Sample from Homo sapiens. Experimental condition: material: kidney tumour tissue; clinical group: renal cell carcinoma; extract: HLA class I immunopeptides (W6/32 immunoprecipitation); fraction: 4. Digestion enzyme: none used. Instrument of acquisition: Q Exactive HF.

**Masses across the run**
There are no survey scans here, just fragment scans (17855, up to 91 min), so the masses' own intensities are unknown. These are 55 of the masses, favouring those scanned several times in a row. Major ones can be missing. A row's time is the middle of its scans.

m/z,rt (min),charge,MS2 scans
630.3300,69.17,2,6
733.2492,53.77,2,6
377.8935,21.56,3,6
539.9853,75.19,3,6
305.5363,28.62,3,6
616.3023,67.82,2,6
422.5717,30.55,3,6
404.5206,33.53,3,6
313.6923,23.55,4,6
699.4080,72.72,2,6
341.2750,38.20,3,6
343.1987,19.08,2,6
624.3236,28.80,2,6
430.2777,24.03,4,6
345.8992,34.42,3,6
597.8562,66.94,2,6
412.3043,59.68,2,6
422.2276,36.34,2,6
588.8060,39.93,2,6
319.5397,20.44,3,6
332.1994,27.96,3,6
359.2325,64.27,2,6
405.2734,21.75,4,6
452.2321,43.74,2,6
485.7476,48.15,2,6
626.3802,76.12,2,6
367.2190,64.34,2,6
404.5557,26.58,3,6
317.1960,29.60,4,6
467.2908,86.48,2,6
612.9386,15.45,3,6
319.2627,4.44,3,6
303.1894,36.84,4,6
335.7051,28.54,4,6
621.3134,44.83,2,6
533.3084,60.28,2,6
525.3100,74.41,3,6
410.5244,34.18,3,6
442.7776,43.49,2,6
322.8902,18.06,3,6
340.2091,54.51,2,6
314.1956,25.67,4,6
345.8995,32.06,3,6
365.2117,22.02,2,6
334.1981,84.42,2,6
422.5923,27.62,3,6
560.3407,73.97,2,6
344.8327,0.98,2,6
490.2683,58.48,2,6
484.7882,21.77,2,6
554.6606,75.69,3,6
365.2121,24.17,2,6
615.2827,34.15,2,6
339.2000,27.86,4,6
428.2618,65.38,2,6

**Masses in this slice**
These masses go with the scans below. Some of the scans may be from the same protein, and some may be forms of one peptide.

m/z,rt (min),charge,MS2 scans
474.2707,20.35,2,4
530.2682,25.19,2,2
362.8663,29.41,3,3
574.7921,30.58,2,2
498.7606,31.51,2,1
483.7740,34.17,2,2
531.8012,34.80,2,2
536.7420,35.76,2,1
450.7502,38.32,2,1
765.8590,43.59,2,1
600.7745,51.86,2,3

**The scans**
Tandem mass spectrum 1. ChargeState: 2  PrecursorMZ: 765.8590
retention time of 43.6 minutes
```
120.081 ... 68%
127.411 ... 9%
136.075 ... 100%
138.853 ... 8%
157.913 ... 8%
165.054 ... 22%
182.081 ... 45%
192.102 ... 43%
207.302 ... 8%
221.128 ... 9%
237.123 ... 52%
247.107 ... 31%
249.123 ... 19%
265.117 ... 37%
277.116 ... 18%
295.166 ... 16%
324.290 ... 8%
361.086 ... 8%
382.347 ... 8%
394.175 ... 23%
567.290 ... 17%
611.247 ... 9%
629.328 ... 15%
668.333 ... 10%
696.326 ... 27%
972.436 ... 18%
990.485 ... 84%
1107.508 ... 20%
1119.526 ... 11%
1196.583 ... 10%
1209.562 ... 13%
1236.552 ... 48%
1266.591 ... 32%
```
Putative peptide: YTFEPRTPDELY, probability 99%
From: Osteoclast-stimulating factor 1 (OSTF1, Q92882)
What each peak is:
```
120.081 ... 68% imm(F)
127.411 ... 9% ?
136.075 ... 100% imm(Y)
138.853 ... 8% ?
157.913 ... 8% ?
165.054 ... 22% ?
182.081 ... 45% y(1)
192.102 ... 43% ?
207.302 ... 8% ?
221.128 ... 9% TF-CO internal
237.123 ... 52% a(2)
247.107 ... 31% b(2)-H2O
249.123 ... 19% TF internal
265.117 ... 37% b(2)
277.116 ... 18% FE internal
295.166 ... 16% y(2)
324.290 ... 8% ?
361.086 ... 8% ?
382.347 ... 8% ?
394.175 ... 23% b(3)-H2O
567.290 ... 17% PRTPD internal
611.247 ... 9% ?
629.328 ... 15% ?
668.333 ... 10% ?
696.326 ... 27% PRTPDE internal
972.436 ... 18% ?
990.485 ... 84% y(8)
1107.508 ... 20% b(9)
1119.526 ... 11% y(9)
1196.583 ... 10% ?
1209.562 ... 13% ?
1236.552 ... 48% b(10)
1266.591 ... 32% y(10)
```

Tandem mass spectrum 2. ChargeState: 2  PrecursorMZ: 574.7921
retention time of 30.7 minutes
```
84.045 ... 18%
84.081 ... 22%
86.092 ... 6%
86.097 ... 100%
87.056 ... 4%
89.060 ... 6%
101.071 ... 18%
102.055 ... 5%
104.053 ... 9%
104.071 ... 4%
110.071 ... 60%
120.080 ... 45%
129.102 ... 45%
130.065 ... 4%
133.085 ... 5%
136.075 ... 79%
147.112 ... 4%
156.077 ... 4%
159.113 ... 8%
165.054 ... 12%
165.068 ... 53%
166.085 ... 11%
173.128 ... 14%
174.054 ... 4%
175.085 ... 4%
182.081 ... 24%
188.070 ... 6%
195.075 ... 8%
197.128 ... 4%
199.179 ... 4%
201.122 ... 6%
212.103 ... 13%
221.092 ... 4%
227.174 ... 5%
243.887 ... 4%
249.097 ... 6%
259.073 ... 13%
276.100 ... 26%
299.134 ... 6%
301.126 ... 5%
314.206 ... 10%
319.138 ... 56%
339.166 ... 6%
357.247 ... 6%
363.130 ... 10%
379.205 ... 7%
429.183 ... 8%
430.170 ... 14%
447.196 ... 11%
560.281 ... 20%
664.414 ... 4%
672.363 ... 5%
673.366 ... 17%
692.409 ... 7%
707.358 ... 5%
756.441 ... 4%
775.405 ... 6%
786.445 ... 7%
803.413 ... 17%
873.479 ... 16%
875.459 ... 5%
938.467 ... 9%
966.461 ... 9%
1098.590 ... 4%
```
Putative peptide: M[+15.9949]QSLILQHY, probability 99%
From: ATP-binding cassette sub-family C member 3 (ABCC3, O15438)
What each peak is:
```
84.045 ... 18% imm(Q-NH3)
84.081 ... 22% ?
86.092 ... 6% ?
86.097 ... 100% imm(L/I)
87.056 ... 4% ?
89.060 ... 6% ?
101.071 ... 18% imm(Q)
102.055 ... 5% ?
104.053 ... 9% imm(M)
104.071 ... 4% ?
110.071 ... 60% imm(H)
120.080 ... 45% ?
129.102 ... 45% ?
130.065 ... 4% ?
133.085 ... 5% ?
136.075 ... 79% imm(Y)
147.112 ... 4% ?
156.077 ... 4% ?
159.113 ... 8% ?
165.054 ... 12% ?
165.068 ... 53% ?
166.085 ... 11% ?
173.128 ... 14% SL-CO internal
174.054 ... 4% ?
175.085 ... 4% ?
182.081 ... 24% y(1)
188.070 ... 6% ?
195.075 ... 8% ?
197.128 ... 4% ?
199.179 ... 4% LI-CO internal
201.122 ... 6% SL internal
212.103 ... 13% b(2)-CH4SO
221.092 ... 4% ?
227.174 ... 5% LI internal
243.887 ... 4% ?
249.097 ... 6% ?
259.073 ... 13% b(2)-NH3
276.100 ... 26% b(2)
299.134 ... 6% b(3)-CH4SO
301.126 ... 5% y(2)-H2O
314.206 ... 10% SLI internal
319.138 ... 56% y(2)
339.166 ... 6% ?
357.247 ... 6% ?
363.130 ... 10% b(3)
379.205 ... 7% LQH internal
429.183 ... 8% y(3)-H2O
430.170 ... 14% y(3)-NH3
447.196 ... 11% y(3)
560.281 ... 20% y(4)
664.414 ... 4% ?
672.363 ... 5% ?
673.366 ... 17% y(5)
692.409 ... 7% ?
707.358 ... 5% ?
756.441 ... 4% ?
775.405 ... 6% ?
786.445 ... 7% y(6)
803.413 ... 17% ?
873.479 ... 16% y(7)
875.459 ... 5% ?
938.467 ... 9% ?
966.461 ... 9% ?
1098.590 ... 4% ?
```

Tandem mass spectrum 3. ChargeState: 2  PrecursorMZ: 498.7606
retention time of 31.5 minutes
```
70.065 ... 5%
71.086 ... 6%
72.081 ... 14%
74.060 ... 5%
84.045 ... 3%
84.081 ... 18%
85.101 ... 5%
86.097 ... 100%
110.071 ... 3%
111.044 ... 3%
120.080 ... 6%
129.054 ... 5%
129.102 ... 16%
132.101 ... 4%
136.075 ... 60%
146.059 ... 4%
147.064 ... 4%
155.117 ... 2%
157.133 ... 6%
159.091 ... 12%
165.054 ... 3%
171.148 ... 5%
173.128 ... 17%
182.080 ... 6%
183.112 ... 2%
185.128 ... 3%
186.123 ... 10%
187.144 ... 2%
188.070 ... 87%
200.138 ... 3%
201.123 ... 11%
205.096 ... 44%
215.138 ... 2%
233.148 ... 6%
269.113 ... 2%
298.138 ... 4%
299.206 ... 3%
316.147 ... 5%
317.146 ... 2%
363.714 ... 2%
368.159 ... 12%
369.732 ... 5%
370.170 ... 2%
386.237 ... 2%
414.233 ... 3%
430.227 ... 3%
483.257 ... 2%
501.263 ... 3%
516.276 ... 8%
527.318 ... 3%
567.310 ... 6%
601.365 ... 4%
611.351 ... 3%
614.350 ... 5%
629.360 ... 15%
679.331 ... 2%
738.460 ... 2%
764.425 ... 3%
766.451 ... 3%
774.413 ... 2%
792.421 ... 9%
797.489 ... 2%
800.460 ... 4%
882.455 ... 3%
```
Putative peptide: KAGSTALYW, probability 99%
From: Osteoclast-stimulating factor 1 (OSTF1, Q92882)
What each peak is:
```
70.065 ... 5% ?
71.086 ... 6% ?
72.081 ... 14% ?
74.060 ... 5% imm(T)
84.045 ... 3% ?
84.081 ... 18% imm(K-NH3)
85.101 ... 5% ?
86.097 ... 100% imm(L/I)
110.071 ... 3% ?
111.044 ... 3% ?
120.080 ... 6% ?
129.054 ... 5% ?
129.102 ... 16% ?
132.101 ... 4% ?
136.075 ... 60% imm(Y)
146.059 ... 4% ?
147.064 ... 4% ?
155.117 ... 2% ?
157.133 ... 6% AL-CO internal
159.091 ... 12% imm(W)
165.054 ... 3% ?
171.148 ... 5% ?
173.128 ... 17% ?
182.080 ... 6% ?
183.112 ... 2% b(2)-NH3
185.128 ... 3% AL internal
186.123 ... 10% ?
187.144 ... 2% ?
188.070 ... 87% ?
200.138 ... 3% b(2)
201.123 ... 11% ?
205.096 ... 44% y(1)
215.138 ... 2% ?
233.148 ... 6% ?
269.113 ... 2% ?
298.138 ... 4% ?
299.206 ... 3% ?
316.147 ... 5% ?
317.146 ... 2% AGST internal
363.714 ... 2% ?
368.159 ... 12% y(2)
369.732 ... 5% ?
370.170 ... 2% ?
386.237 ... 2% ?
414.233 ... 3% ?
430.227 ... 3% ?
483.257 ... 2% ?
501.263 ... 3% ?
516.276 ... 8% b(6)
527.318 ... 3% ?
567.310 ... 6% ?
601.365 ... 4% a(7)
611.351 ... 3% b(7)-H2O
614.350 ... 5% ?
629.360 ... 15% b(7)
679.331 ... 2% ?
738.460 ... 2% ?
764.425 ... 3% a(8)
766.451 ... 3% ?
774.413 ... 2% b(8)-H2O
792.421 ... 9% b(8)
797.489 ... 2% ?
800.460 ... 4% ?
882.455 ... 3% ?
```

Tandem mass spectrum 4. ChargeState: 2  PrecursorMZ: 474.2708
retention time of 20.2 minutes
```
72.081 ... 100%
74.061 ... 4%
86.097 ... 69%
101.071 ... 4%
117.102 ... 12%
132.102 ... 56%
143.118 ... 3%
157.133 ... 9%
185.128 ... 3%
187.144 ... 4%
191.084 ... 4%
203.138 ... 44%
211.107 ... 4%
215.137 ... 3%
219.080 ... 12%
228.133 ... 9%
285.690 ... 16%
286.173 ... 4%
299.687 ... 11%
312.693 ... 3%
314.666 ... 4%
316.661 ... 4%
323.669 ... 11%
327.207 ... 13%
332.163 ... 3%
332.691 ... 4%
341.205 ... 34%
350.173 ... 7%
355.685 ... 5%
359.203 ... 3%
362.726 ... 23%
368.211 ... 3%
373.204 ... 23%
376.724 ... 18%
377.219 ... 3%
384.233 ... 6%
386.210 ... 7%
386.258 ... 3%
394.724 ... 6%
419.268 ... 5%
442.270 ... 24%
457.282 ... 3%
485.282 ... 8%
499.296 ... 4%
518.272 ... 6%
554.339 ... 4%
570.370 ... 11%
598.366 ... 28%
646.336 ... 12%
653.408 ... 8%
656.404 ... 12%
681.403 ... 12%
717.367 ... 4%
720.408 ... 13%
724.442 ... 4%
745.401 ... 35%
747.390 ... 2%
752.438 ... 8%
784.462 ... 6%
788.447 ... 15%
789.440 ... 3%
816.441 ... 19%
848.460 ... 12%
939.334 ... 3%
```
Putative peptide: VQRTLM[+15.9949]AL, probability 99%
From: Transgelin (TAGLN, Q01995) (or a close relative)
What each peak is:
```
72.081 ... 100% imm(V)
74.061 ... 4% imm(T)
86.097 ... 69% imm(L/I)
101.071 ... 4% imm(Q)
117.102 ... 12% ?
132.102 ... 56% y(1)
143.118 ... 3% ?
157.133 ... 9% ?
185.128 ... 3% y(2)-H2O
187.144 ... 4% TL-CO internal
191.084 ... 4% M[+15.9949]A-CO internal
203.138 ... 44% y(2)
211.107 ... 4% b(2)-NH3
215.137 ... 3% TL internal
219.080 ... 12% M[+15.9949]A internal
228.133 ... 9% b(2)
285.690 ... 16% ?
286.173 ... 4% y(3)-CH4SO
299.687 ... 11% b(5)²⁺
312.693 ... 3% ?
314.666 ... 4% ?
316.661 ... 4% ?
323.669 ... 11% ?
327.207 ... 13% ?
332.163 ... 3% y(3)-H2O
332.691 ... 4% ?
341.205 ... 34% ?
350.173 ... 7% y(3)
355.685 ... 5% ?
359.203 ... 3% ?
362.726 ... 23% ?
368.211 ... 3% ?
373.204 ... 23% b(6)²⁺
376.724 ... 18% ?
377.219 ... 3% ?
384.233 ... 6% b(3)
386.210 ... 7% QRT internal
386.258 ... 3% ?
394.724 ... 6% ?
419.268 ... 5% ?
442.270 ... 24% prec-CH4SO²⁺
457.282 ... 3% a(4)
485.282 ... 8% b(4)
499.296 ... 4% QRTL internal
518.272 ... 6% RTLM[+15.9949] internal
554.339 ... 4% ?
570.370 ... 11% a(5)
598.366 ... 28% b(5)
646.336 ... 12% ?
653.408 ... 8% ?
656.404 ... 12% y(6)-CH4SO
681.403 ... 12% b(6)-CH4SO
717.367 ... 4% ?
720.408 ... 13% y(6)
724.442 ... 4% ?
745.401 ... 35% b(6)
747.390 ... 2% ?
752.438 ... 8% b(7)-CH4SO
784.462 ... 6% y(7)-CH4SO
788.447 ... 15% a(7)
789.440 ... 3% a(7) 13C
816.441 ... 19% b(7)
848.460 ... 12% y(7)
939.334 ... 3% ?
```

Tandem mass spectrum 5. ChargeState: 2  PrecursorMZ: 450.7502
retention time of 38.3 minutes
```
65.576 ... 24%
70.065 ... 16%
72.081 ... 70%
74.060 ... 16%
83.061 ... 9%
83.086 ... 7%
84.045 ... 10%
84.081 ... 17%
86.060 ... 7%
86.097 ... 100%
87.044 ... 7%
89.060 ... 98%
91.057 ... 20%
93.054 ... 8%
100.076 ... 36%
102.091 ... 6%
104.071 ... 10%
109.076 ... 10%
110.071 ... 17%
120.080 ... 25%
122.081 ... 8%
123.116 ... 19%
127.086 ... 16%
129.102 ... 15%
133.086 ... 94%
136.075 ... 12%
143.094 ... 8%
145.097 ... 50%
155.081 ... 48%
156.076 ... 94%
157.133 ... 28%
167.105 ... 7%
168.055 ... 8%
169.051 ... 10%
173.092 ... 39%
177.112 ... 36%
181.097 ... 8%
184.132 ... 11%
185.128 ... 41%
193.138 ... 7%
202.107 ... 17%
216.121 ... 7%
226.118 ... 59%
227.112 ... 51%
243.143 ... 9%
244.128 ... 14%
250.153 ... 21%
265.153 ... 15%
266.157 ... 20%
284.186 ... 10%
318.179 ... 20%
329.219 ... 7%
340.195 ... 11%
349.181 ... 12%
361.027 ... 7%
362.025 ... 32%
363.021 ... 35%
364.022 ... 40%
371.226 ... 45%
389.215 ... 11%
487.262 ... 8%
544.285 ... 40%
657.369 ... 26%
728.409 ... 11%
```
Putative peptide: ATALGFLAH, probability 99%
From: Amine oxidase [flavin-containing] B (MAOB, P27338)
What each peak is:
```
65.576 ... 24% ?
70.065 ... 16% ?
72.081 ... 70% ?
74.060 ... 16% imm(T)
83.061 ... 9% ?
83.086 ... 7% ?
84.045 ... 10% ?
84.081 ... 17% ?
86.060 ... 7% ?
86.097 ... 100% imm(L/I)
87.044 ... 7% ?
89.060 ... 98% ?
91.057 ... 20% ?
93.054 ... 8% ?
100.076 ... 36% ?
102.091 ... 6% ?
104.071 ... 10% ?
109.076 ... 10% ?
110.071 ... 17% imm(H)
120.080 ... 25% imm(F)
122.081 ... 8% ?
123.116 ... 19% ?
127.086 ... 16% ?
129.102 ... 15% ?
133.086 ... 94% ?
136.075 ... 12% ?
143.094 ... 8% ?
145.097 ... 50% a(2)
155.081 ... 48% b(2)-H2O
156.076 ... 94% y(1)
157.133 ... 28% ?
167.105 ... 7% ?
168.055 ... 8% ?
169.051 ... 10% ?
173.092 ... 39% b(2)
177.112 ... 36% ?
181.097 ... 8% ?
184.132 ... 11% ?
185.128 ... 41% ?
193.138 ... 7% ?
202.107 ... 17% ?
216.121 ... 7% ?
226.118 ... 59% b(3)-H2O
227.112 ... 51% y(2)
243.143 ... 9% ?
244.128 ... 14% b(3)
250.153 ... 21% ?
265.153 ... 15% ?
266.157 ... 20% ?
284.186 ... 10% ?
318.179 ... 20% LGF internal
329.219 ... 7% ?
340.195 ... 11% y(3)
349.181 ... 12% ?
361.027 ... 7% ?
362.025 ... 32% ?
363.021 ... 35% ?
364.022 ... 40% ?
371.226 ... 45% ?
389.215 ... 11% ALGF internal
487.262 ... 8% y(4)
544.285 ... 40% y(5)
657.369 ... 26% y(6)
728.409 ... 11% y(7)
```

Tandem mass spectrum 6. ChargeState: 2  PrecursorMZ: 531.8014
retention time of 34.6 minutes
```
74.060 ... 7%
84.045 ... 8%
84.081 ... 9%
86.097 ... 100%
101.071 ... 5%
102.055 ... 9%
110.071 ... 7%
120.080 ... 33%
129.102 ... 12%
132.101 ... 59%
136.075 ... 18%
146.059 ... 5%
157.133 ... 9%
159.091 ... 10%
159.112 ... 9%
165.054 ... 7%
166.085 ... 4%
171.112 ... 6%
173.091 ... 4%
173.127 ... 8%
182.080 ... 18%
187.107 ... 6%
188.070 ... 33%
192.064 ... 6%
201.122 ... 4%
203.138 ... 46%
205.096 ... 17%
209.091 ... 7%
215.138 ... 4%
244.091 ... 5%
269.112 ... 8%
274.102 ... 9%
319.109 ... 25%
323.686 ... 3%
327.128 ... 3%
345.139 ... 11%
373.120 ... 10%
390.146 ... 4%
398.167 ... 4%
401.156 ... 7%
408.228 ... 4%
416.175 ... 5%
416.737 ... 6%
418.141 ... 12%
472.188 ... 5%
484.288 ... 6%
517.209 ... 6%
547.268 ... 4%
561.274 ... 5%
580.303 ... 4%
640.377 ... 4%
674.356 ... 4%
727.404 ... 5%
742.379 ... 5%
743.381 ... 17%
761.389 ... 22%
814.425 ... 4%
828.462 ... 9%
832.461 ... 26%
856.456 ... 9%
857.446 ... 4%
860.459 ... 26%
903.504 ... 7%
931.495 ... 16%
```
Putative peptide: FQREISVAL, probability 99%
From: Sodium- and chloride-dependent creatine transporter 1 (SLC6A8, P48029)
What each peak is:
```
74.060 ... 7% ?
84.045 ... 8% imm(E-H2O)
84.081 ... 9% ?
86.097 ... 100% imm(L/I)
101.071 ... 5% imm(Q)
102.055 ... 9% imm(E)
110.071 ... 7% ?
120.080 ... 33% imm(F)
129.102 ... 12% ?
132.101 ... 59% y(1)
136.075 ... 18% ?
146.059 ... 5% ?
157.133 ... 9% ?
159.091 ... 10% ?
159.112 ... 9% SV-CO internal
165.054 ... 7% ?
166.085 ... 4% ?
171.112 ... 6% VA internal
173.091 ... 4% ?
173.127 ... 8% IS-CO internal
182.080 ... 18% ?
187.107 ... 6% SV internal
188.070 ... 33% ?
192.064 ... 6% ?
201.122 ... 4% IS internal
203.138 ... 46% y(2)
205.096 ... 17% ?
209.091 ... 7% ?
215.138 ... 4% ?
244.091 ... 5% ?
269.112 ... 8% ?
274.102 ... 9% ?
319.109 ... 25% ?
323.686 ... 3% ?
327.128 ... 3% ?
345.139 ... 11% ?
373.120 ... 10% ?
390.146 ... 4% ?
398.167 ... 4% ?
401.156 ... 7% ?
408.228 ... 4% ?
416.175 ... 5% ?
416.737 ... 6% ?
418.141 ... 12% ?
472.188 ... 5% ?
484.288 ... 6% ?
517.209 ... 6% ?
547.268 ... 4% ?
561.274 ... 5% b(4)
580.303 ... 4% ?
640.377 ... 4% ?
674.356 ... 4% b(5)
727.404 ... 5% ?
742.379 ... 5% ?
743.381 ... 17% b(6)-H2O
761.389 ... 22% b(6)
814.425 ... 4% ?
828.462 ... 9% ?
832.461 ... 26% a(7)
856.456 ... 9% ?
857.446 ... 4% ?
860.459 ... 26% b(7)
903.504 ... 7% a(8)
931.495 ... 16% b(8)
```

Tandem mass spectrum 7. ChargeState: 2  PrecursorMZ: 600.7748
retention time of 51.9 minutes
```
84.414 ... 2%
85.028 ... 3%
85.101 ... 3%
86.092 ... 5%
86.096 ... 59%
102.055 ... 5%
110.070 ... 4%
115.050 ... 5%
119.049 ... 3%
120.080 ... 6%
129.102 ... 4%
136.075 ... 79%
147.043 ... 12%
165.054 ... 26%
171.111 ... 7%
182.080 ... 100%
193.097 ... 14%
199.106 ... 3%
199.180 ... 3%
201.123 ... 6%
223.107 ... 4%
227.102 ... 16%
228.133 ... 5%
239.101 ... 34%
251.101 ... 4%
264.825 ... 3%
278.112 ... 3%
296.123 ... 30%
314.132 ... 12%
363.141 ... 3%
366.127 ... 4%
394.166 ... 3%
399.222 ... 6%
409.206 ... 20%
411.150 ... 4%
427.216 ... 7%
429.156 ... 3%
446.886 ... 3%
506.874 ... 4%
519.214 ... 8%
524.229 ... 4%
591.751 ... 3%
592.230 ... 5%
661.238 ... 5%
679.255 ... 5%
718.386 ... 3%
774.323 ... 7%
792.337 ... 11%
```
Putative peptide: YSDPESIIGGY, probability 99%
From: Probable serine carboxypeptidase CPVL (CPVL, Q9H3G5)
What each peak is:
```
84.414 ... 2% ?
85.028 ... 3% ?
85.101 ... 3% ?
86.092 ... 5% ?
86.096 ... 59% imm(L/I)
102.055 ... 5% imm(E)
110.070 ... 4% ?
115.050 ... 5% GG internal
119.049 ... 3% ?
120.080 ... 6% ?
129.102 ... 4% ?
136.075 ... 79% imm(Y)
147.043 ... 12% ?
165.054 ... 26% ?
171.111 ... 7% IG internal
182.080 ... 100% y(1)
193.097 ... 14% ?
199.106 ... 3% PE-CO internal
199.180 ... 3% ?
201.123 ... 6% SI internal
223.107 ... 4% a(2)
227.102 ... 16% PE internal
228.133 ... 5% IGG internal
239.101 ... 34% y(2)
251.101 ... 4% b(2)
264.825 ... 3% ?
278.112 ... 3% y(3)-H2O
296.123 ... 30% y(3)
314.132 ... 12% PES internal
363.141 ... 3% ?
366.127 ... 4% b(3)
394.166 ... 3% ?
399.222 ... 6% ?
409.206 ... 20% y(4)
411.150 ... 4% ?
427.216 ... 7% PESI internal
429.156 ... 3% SDPE internal
446.886 ... 3% ?
506.874 ... 4% ?
519.214 ... 8% ?
524.229 ... 4% ?
591.751 ... 3% ?
592.230 ... 5% ?
661.238 ... 5% b(6)-H2O
679.255 ... 5% b(6)
718.386 ... 3% ?
774.323 ... 7% b(7)-H2O
792.337 ... 11% b(7)
```

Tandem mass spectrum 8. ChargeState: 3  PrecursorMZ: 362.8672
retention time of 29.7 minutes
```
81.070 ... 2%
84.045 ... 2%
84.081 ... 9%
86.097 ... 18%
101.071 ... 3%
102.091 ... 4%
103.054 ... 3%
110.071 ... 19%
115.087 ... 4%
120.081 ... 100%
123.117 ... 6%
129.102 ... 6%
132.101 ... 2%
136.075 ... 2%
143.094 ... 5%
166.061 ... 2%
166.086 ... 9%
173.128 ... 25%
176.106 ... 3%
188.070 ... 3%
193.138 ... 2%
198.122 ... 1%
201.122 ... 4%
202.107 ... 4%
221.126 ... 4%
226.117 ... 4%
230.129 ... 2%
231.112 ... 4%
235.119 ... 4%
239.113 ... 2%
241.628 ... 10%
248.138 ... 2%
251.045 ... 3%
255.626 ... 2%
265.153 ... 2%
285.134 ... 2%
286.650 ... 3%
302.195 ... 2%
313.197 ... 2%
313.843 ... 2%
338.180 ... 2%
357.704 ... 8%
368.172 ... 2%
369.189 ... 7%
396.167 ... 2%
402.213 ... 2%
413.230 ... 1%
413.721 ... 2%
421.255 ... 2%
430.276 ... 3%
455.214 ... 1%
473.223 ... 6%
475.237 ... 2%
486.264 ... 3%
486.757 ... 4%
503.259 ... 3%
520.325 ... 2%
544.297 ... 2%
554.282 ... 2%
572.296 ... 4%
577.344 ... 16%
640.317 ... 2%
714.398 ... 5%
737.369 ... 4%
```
Putative peptide: PQFHGVRVF, probability 99%
From: ORM1-like protein 2 (ORMDL2, Q53FV1)
What each peak is:
```
81.070 ... 2% ?
84.045 ... 2% imm(Q-NH3)
84.081 ... 9% ?
86.097 ... 18% ?
101.071 ... 3% imm(Q)
102.091 ... 4% ?
103.054 ... 3% ?
110.071 ... 19% imm(H)
115.087 ... 4% ?
120.081 ... 100% imm(F)
123.117 ... 6% ?
129.102 ... 6% ?
132.101 ... 2% ?
136.075 ... 2% ?
143.094 ... 5% ?
166.061 ... 2% ?
166.086 ... 9% y(1)
173.128 ... 25% ?
176.106 ... 3% ?
188.070 ... 3% ?
193.138 ... 2% ?
198.122 ... 1% a(2)
201.122 ... 4% ?
202.107 ... 4% ?
221.126 ... 4% ?
226.117 ... 4% b(2)
230.129 ... 2% ?
231.112 ... 4% ?
235.119 ... 4% ?
239.113 ... 2% ?
241.628 ... 10% ?
248.138 ... 2% ?
251.045 ... 3% ?
255.626 ... 2% b(4)²⁺
265.153 ... 2% y(2)
285.134 ... 2% FH internal
286.650 ... 3% ?
302.195 ... 2% ?
313.197 ... 2% GVR internal
313.843 ... 2% ?
338.180 ... 2% ?
357.704 ... 8% y(6)²⁺
368.172 ... 2% ?
369.189 ... 7% ?
396.167 ... 2% ?
402.213 ... 2% ?
413.230 ... 1% ?
413.721 ... 2% ?
421.255 ... 2% y(3)
430.276 ... 3% ?
455.214 ... 1% ?
473.223 ... 6% ?
475.237 ... 2% ?
486.264 ... 3% ?
486.757 ... 4% y(8)-NH3²⁺
503.259 ... 3% ?
520.325 ... 2% y(4)
544.297 ... 2% ?
554.282 ... 2% ?
572.296 ... 4% ?
577.344 ... 16% y(5)
640.317 ... 2% ?
714.398 ... 5% y(6)
737.369 ... 4% ?
```

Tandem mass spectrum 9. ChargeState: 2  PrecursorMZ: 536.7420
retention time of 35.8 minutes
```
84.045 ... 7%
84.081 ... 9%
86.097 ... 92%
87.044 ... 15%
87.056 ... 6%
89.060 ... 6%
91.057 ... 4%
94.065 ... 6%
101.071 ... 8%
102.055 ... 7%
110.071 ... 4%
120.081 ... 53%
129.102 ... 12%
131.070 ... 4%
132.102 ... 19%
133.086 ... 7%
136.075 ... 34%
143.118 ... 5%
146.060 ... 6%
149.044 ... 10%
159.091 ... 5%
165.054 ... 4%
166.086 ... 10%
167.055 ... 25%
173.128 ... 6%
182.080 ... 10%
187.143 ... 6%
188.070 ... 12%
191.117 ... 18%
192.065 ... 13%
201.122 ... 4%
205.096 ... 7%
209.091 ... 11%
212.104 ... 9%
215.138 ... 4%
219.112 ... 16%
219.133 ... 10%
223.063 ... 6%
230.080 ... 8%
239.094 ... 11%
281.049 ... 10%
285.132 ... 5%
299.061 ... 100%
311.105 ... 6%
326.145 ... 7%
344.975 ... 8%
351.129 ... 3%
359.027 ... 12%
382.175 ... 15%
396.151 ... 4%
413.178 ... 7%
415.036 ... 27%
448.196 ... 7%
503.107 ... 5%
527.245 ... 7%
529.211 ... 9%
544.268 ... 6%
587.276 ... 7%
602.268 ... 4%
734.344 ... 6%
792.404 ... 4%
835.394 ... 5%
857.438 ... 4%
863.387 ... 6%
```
Putative peptide: FAYM[+15.9949]PNNSL, probability 99%
From: Transmembrane protein 214 (TMEM214, Q6NUQ4)
What each peak is:
```
84.045 ... 7% ?
84.081 ... 9% ?
86.097 ... 92% imm(L/I)
87.044 ... 15% ?
87.056 ... 6% imm(N)
89.060 ... 6% ?
91.057 ... 4% ?
94.065 ... 6% ?
101.071 ... 8% ?
102.055 ... 7% ?
110.071 ... 4% ?
120.081 ... 53% imm(F)
129.102 ... 12% ?
131.070 ... 4% ?
132.102 ... 19% y(1)
133.086 ... 7% ?
136.075 ... 34% imm(Y)
143.118 ... 5% ?
146.060 ... 6% ?
149.044 ... 10% ?
159.091 ... 5% ?
165.054 ... 4% ?
166.086 ... 10% ?
167.055 ... 25% ?
173.128 ... 6% ?
182.080 ... 10% ?
187.143 ... 6% ?
188.070 ... 12% ?
191.117 ... 18% a(2)
192.065 ... 13% ?
201.122 ... 4% y(2)-H2O
205.096 ... 7% ?
209.091 ... 11% ?
212.104 ... 9% ?
215.138 ... 4% ?
219.112 ... 16% b(2)
219.133 ... 10% y(2)
223.063 ... 6% ?
230.080 ... 8% ?
239.094 ... 11% ?
281.049 ... 10% ?
285.132 ... 5% ?
299.061 ... 100% ?
311.105 ... 6% ?
326.145 ... 7% PNN internal
344.975 ... 8% ?
351.129 ... 3% ?
359.027 ... 12% ?
382.175 ... 15% b(3)
396.151 ... 4% ?
413.178 ... 7% PNNS internal
415.036 ... 27% ?
448.196 ... 7% ?
503.107 ... 5% ?
527.245 ... 7% y(5)-NH3
529.211 ... 9% b(4)
544.268 ... 6% y(5)
587.276 ... 7% ?
602.268 ... 4% ?
734.344 ... 6% ?
792.404 ... 4% ?
835.394 ... 5% ?
857.438 ... 4% ?
863.387 ... 6% ?
```

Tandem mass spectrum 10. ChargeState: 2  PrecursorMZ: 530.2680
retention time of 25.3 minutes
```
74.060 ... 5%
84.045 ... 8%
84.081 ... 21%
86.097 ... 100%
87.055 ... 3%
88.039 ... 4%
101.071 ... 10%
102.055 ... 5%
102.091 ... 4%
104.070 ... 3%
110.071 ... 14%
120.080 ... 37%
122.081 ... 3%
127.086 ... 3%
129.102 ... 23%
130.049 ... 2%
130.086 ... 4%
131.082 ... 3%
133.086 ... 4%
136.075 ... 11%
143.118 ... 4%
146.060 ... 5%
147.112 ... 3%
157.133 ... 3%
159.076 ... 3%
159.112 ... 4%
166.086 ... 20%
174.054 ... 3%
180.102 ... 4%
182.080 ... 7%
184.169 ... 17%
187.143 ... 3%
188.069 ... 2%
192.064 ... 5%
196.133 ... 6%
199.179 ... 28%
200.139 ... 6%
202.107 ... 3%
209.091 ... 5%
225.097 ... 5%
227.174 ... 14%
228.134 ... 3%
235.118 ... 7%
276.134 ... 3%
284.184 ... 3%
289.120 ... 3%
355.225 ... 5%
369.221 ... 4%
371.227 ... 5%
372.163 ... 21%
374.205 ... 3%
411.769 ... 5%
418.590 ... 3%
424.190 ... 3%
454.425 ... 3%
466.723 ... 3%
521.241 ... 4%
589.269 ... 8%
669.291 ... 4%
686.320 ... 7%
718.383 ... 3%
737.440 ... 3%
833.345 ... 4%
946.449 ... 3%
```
Putative peptide: LLM[+15.9949]PHSAQF, probability 99%
From: Butyrophilin subfamily 3 member A1 (BTN3A1, O00481)
What each peak is:
```
74.060 ... 5% ?
84.045 ... 8% imm(Q-NH3)
84.081 ... 21% ?
86.097 ... 100% imm(L/I)
87.055 ... 3% ?
88.039 ... 4% ?
101.071 ... 10% imm(Q)
102.055 ... 5% ?
102.091 ... 4% ?
104.070 ... 3% ?
110.071 ... 14% imm(H)
120.080 ... 37% imm(F)
122.081 ... 3% ?
127.086 ... 3% ?
129.102 ... 23% ?
130.049 ... 2% ?
130.086 ... 4% ?
131.082 ... 3% SA-CO internal
133.086 ... 4% ?
136.075 ... 11% ?
143.118 ... 4% ?
146.060 ... 5% ?
147.112 ... 3% ?
157.133 ... 3% ?
159.076 ... 3% SA internal
159.112 ... 4% ?
166.086 ... 20% y(1)
174.054 ... 3% ?
180.102 ... 4% ?
182.080 ... 7% ?
184.169 ... 17% ?
187.143 ... 3% ?
188.069 ... 2% ?
192.064 ... 5% ?
196.133 ... 6% ?
199.179 ... 28% a(2)
200.139 ... 6% ?
202.107 ... 3% ?
209.091 ... 5% ?
225.097 ... 5% HS internal
227.174 ... 14% b(2)
228.134 ... 3% ?
235.118 ... 7% PH internal
276.134 ... 3% y(2)-H2O
284.184 ... 3% ?
289.120 ... 3% ?
355.225 ... 5% ?
369.221 ... 4% ?
371.227 ... 5% ?
372.163 ... 21% ?
374.205 ... 3% b(3)
411.769 ... 5% ?
418.590 ... 3% ?
424.190 ... 3% HSAQ internal
454.425 ... 3% ?
466.723 ... 3% ?
521.241 ... 4% PHSAQ internal
589.269 ... 8% y(5)
669.291 ... 4% y(6)-NH3
686.320 ... 7% y(6)
718.383 ... 3% ?
737.440 ... 3% ?
833.345 ... 4% y(7)
946.449 ... 3% y(8)
```

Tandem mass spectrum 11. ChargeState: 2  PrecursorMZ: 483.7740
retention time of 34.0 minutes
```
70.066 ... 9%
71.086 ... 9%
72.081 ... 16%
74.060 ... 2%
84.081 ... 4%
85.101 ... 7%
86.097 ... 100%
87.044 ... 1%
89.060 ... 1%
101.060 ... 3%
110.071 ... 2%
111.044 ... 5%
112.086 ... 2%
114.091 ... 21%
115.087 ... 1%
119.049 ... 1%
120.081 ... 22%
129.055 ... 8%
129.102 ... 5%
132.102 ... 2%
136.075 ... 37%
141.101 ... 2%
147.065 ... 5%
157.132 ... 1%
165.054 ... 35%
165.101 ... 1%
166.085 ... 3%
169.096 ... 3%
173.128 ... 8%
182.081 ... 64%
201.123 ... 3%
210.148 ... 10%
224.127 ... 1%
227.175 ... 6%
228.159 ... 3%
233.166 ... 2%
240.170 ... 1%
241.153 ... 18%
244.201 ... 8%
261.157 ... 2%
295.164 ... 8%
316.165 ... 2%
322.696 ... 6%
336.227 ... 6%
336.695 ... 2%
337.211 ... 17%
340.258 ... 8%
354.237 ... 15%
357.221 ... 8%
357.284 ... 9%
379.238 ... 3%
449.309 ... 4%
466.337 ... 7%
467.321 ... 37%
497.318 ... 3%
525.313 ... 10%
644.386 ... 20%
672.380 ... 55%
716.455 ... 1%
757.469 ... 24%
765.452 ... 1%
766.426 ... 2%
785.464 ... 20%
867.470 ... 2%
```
Putative peptide: VTRPAFLY, probability 99%
From: UPF0690 protein C1orf52 (C1orf52, Q8N6N3)
What each peak is:
```
70.066 ... 9% imm(P)
71.086 ... 9% ?
72.081 ... 16% imm(V)
74.060 ... 2% imm(T)
84.081 ... 4% ?
85.101 ... 7% ?
86.097 ... 100% imm(L/I)
87.044 ... 1% ?
89.060 ... 1% ?
101.060 ... 3% ?
110.071 ... 2% ?
111.044 ... 5% ?
112.086 ... 2% imm(R-NH3)
114.091 ... 21% ?
115.087 ... 1% ?
119.049 ... 1% ?
120.081 ... 22% imm(F)
129.055 ... 8% ?
129.102 ... 5% ?
132.102 ... 2% ?
136.075 ... 37% imm(Y)
141.101 ... 2% PA-CO internal
147.065 ... 5% ?
157.132 ... 1% ?
165.054 ... 35% ?
165.101 ... 1% ?
166.085 ... 3% ?
169.096 ... 3% PA internal
173.128 ... 8% a(2)
182.081 ... 64% y(1)
201.123 ... 3% b(2)
210.148 ... 10% ?
224.127 ... 1% ?
227.175 ... 6% ?
228.159 ... 3% ?
233.166 ... 2% FL-CO internal
240.170 ... 1% ?
241.153 ... 18% ?
244.201 ... 8% ?
261.157 ... 2% FL internal
295.164 ... 8% y(2)
316.165 ... 2% PAF internal
322.696 ... 6% ?
336.227 ... 6% ?
336.695 ... 2% b(6)²⁺
337.211 ... 17% ?
340.258 ... 8% ?
354.237 ... 15% ?
357.221 ... 8% b(3)
357.284 ... 9% ?
379.238 ... 3% ?
449.309 ... 4% ?
466.337 ... 7% ?
467.321 ... 37% ?
497.318 ... 3% a(5)
525.313 ... 10% b(5)
644.386 ... 20% a(6)
672.380 ... 55% b(6)
716.455 ... 1% ?
757.469 ... 24% a(7)
765.452 ... 1% ?
766.426 ... 2% y(6)
785.464 ... 20% b(7)
867.470 ... 2% y(7)
```

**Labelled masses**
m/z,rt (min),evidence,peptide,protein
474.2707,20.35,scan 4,VQRTLM[+15.9949]AL,TAGLN (or a close relative)
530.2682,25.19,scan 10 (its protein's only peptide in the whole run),LLM[+15.9949]PHSAQF,BTN3A1 (rests on one peptide)
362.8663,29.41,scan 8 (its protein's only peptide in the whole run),PQFHGVRVF,ORMDL2 (rests on one peptide)
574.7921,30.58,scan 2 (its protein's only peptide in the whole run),M[+15.9949]QSLILQHY,ABCC3 (rests on one peptide)
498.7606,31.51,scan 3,KAGSTALYW,OSTF1
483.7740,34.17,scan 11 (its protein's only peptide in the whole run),VTRPAFLY,C1orf52 (rests on one peptide)
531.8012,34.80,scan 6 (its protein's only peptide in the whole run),FQREISVAL,SLC6A8 (rests on one peptide)
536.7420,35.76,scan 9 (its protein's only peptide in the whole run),FAYM[+15.9949]PNNSL,TMEM214 (rests on one peptide)
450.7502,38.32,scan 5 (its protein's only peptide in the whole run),ATALGFLAH,MAOB (rests on one peptide)
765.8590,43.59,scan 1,YTFEPRTPDELY,OSTF1
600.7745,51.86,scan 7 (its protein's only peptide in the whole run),YSDPESIIGGY,CPVL (rests on one peptide)

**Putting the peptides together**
- Scans 1 and 3: 2 peptides of Osteoclast-stimulating factor 1 (OSTF1, Q92882). These scans cover residues 21-32 and 104-112 of its 214 residues.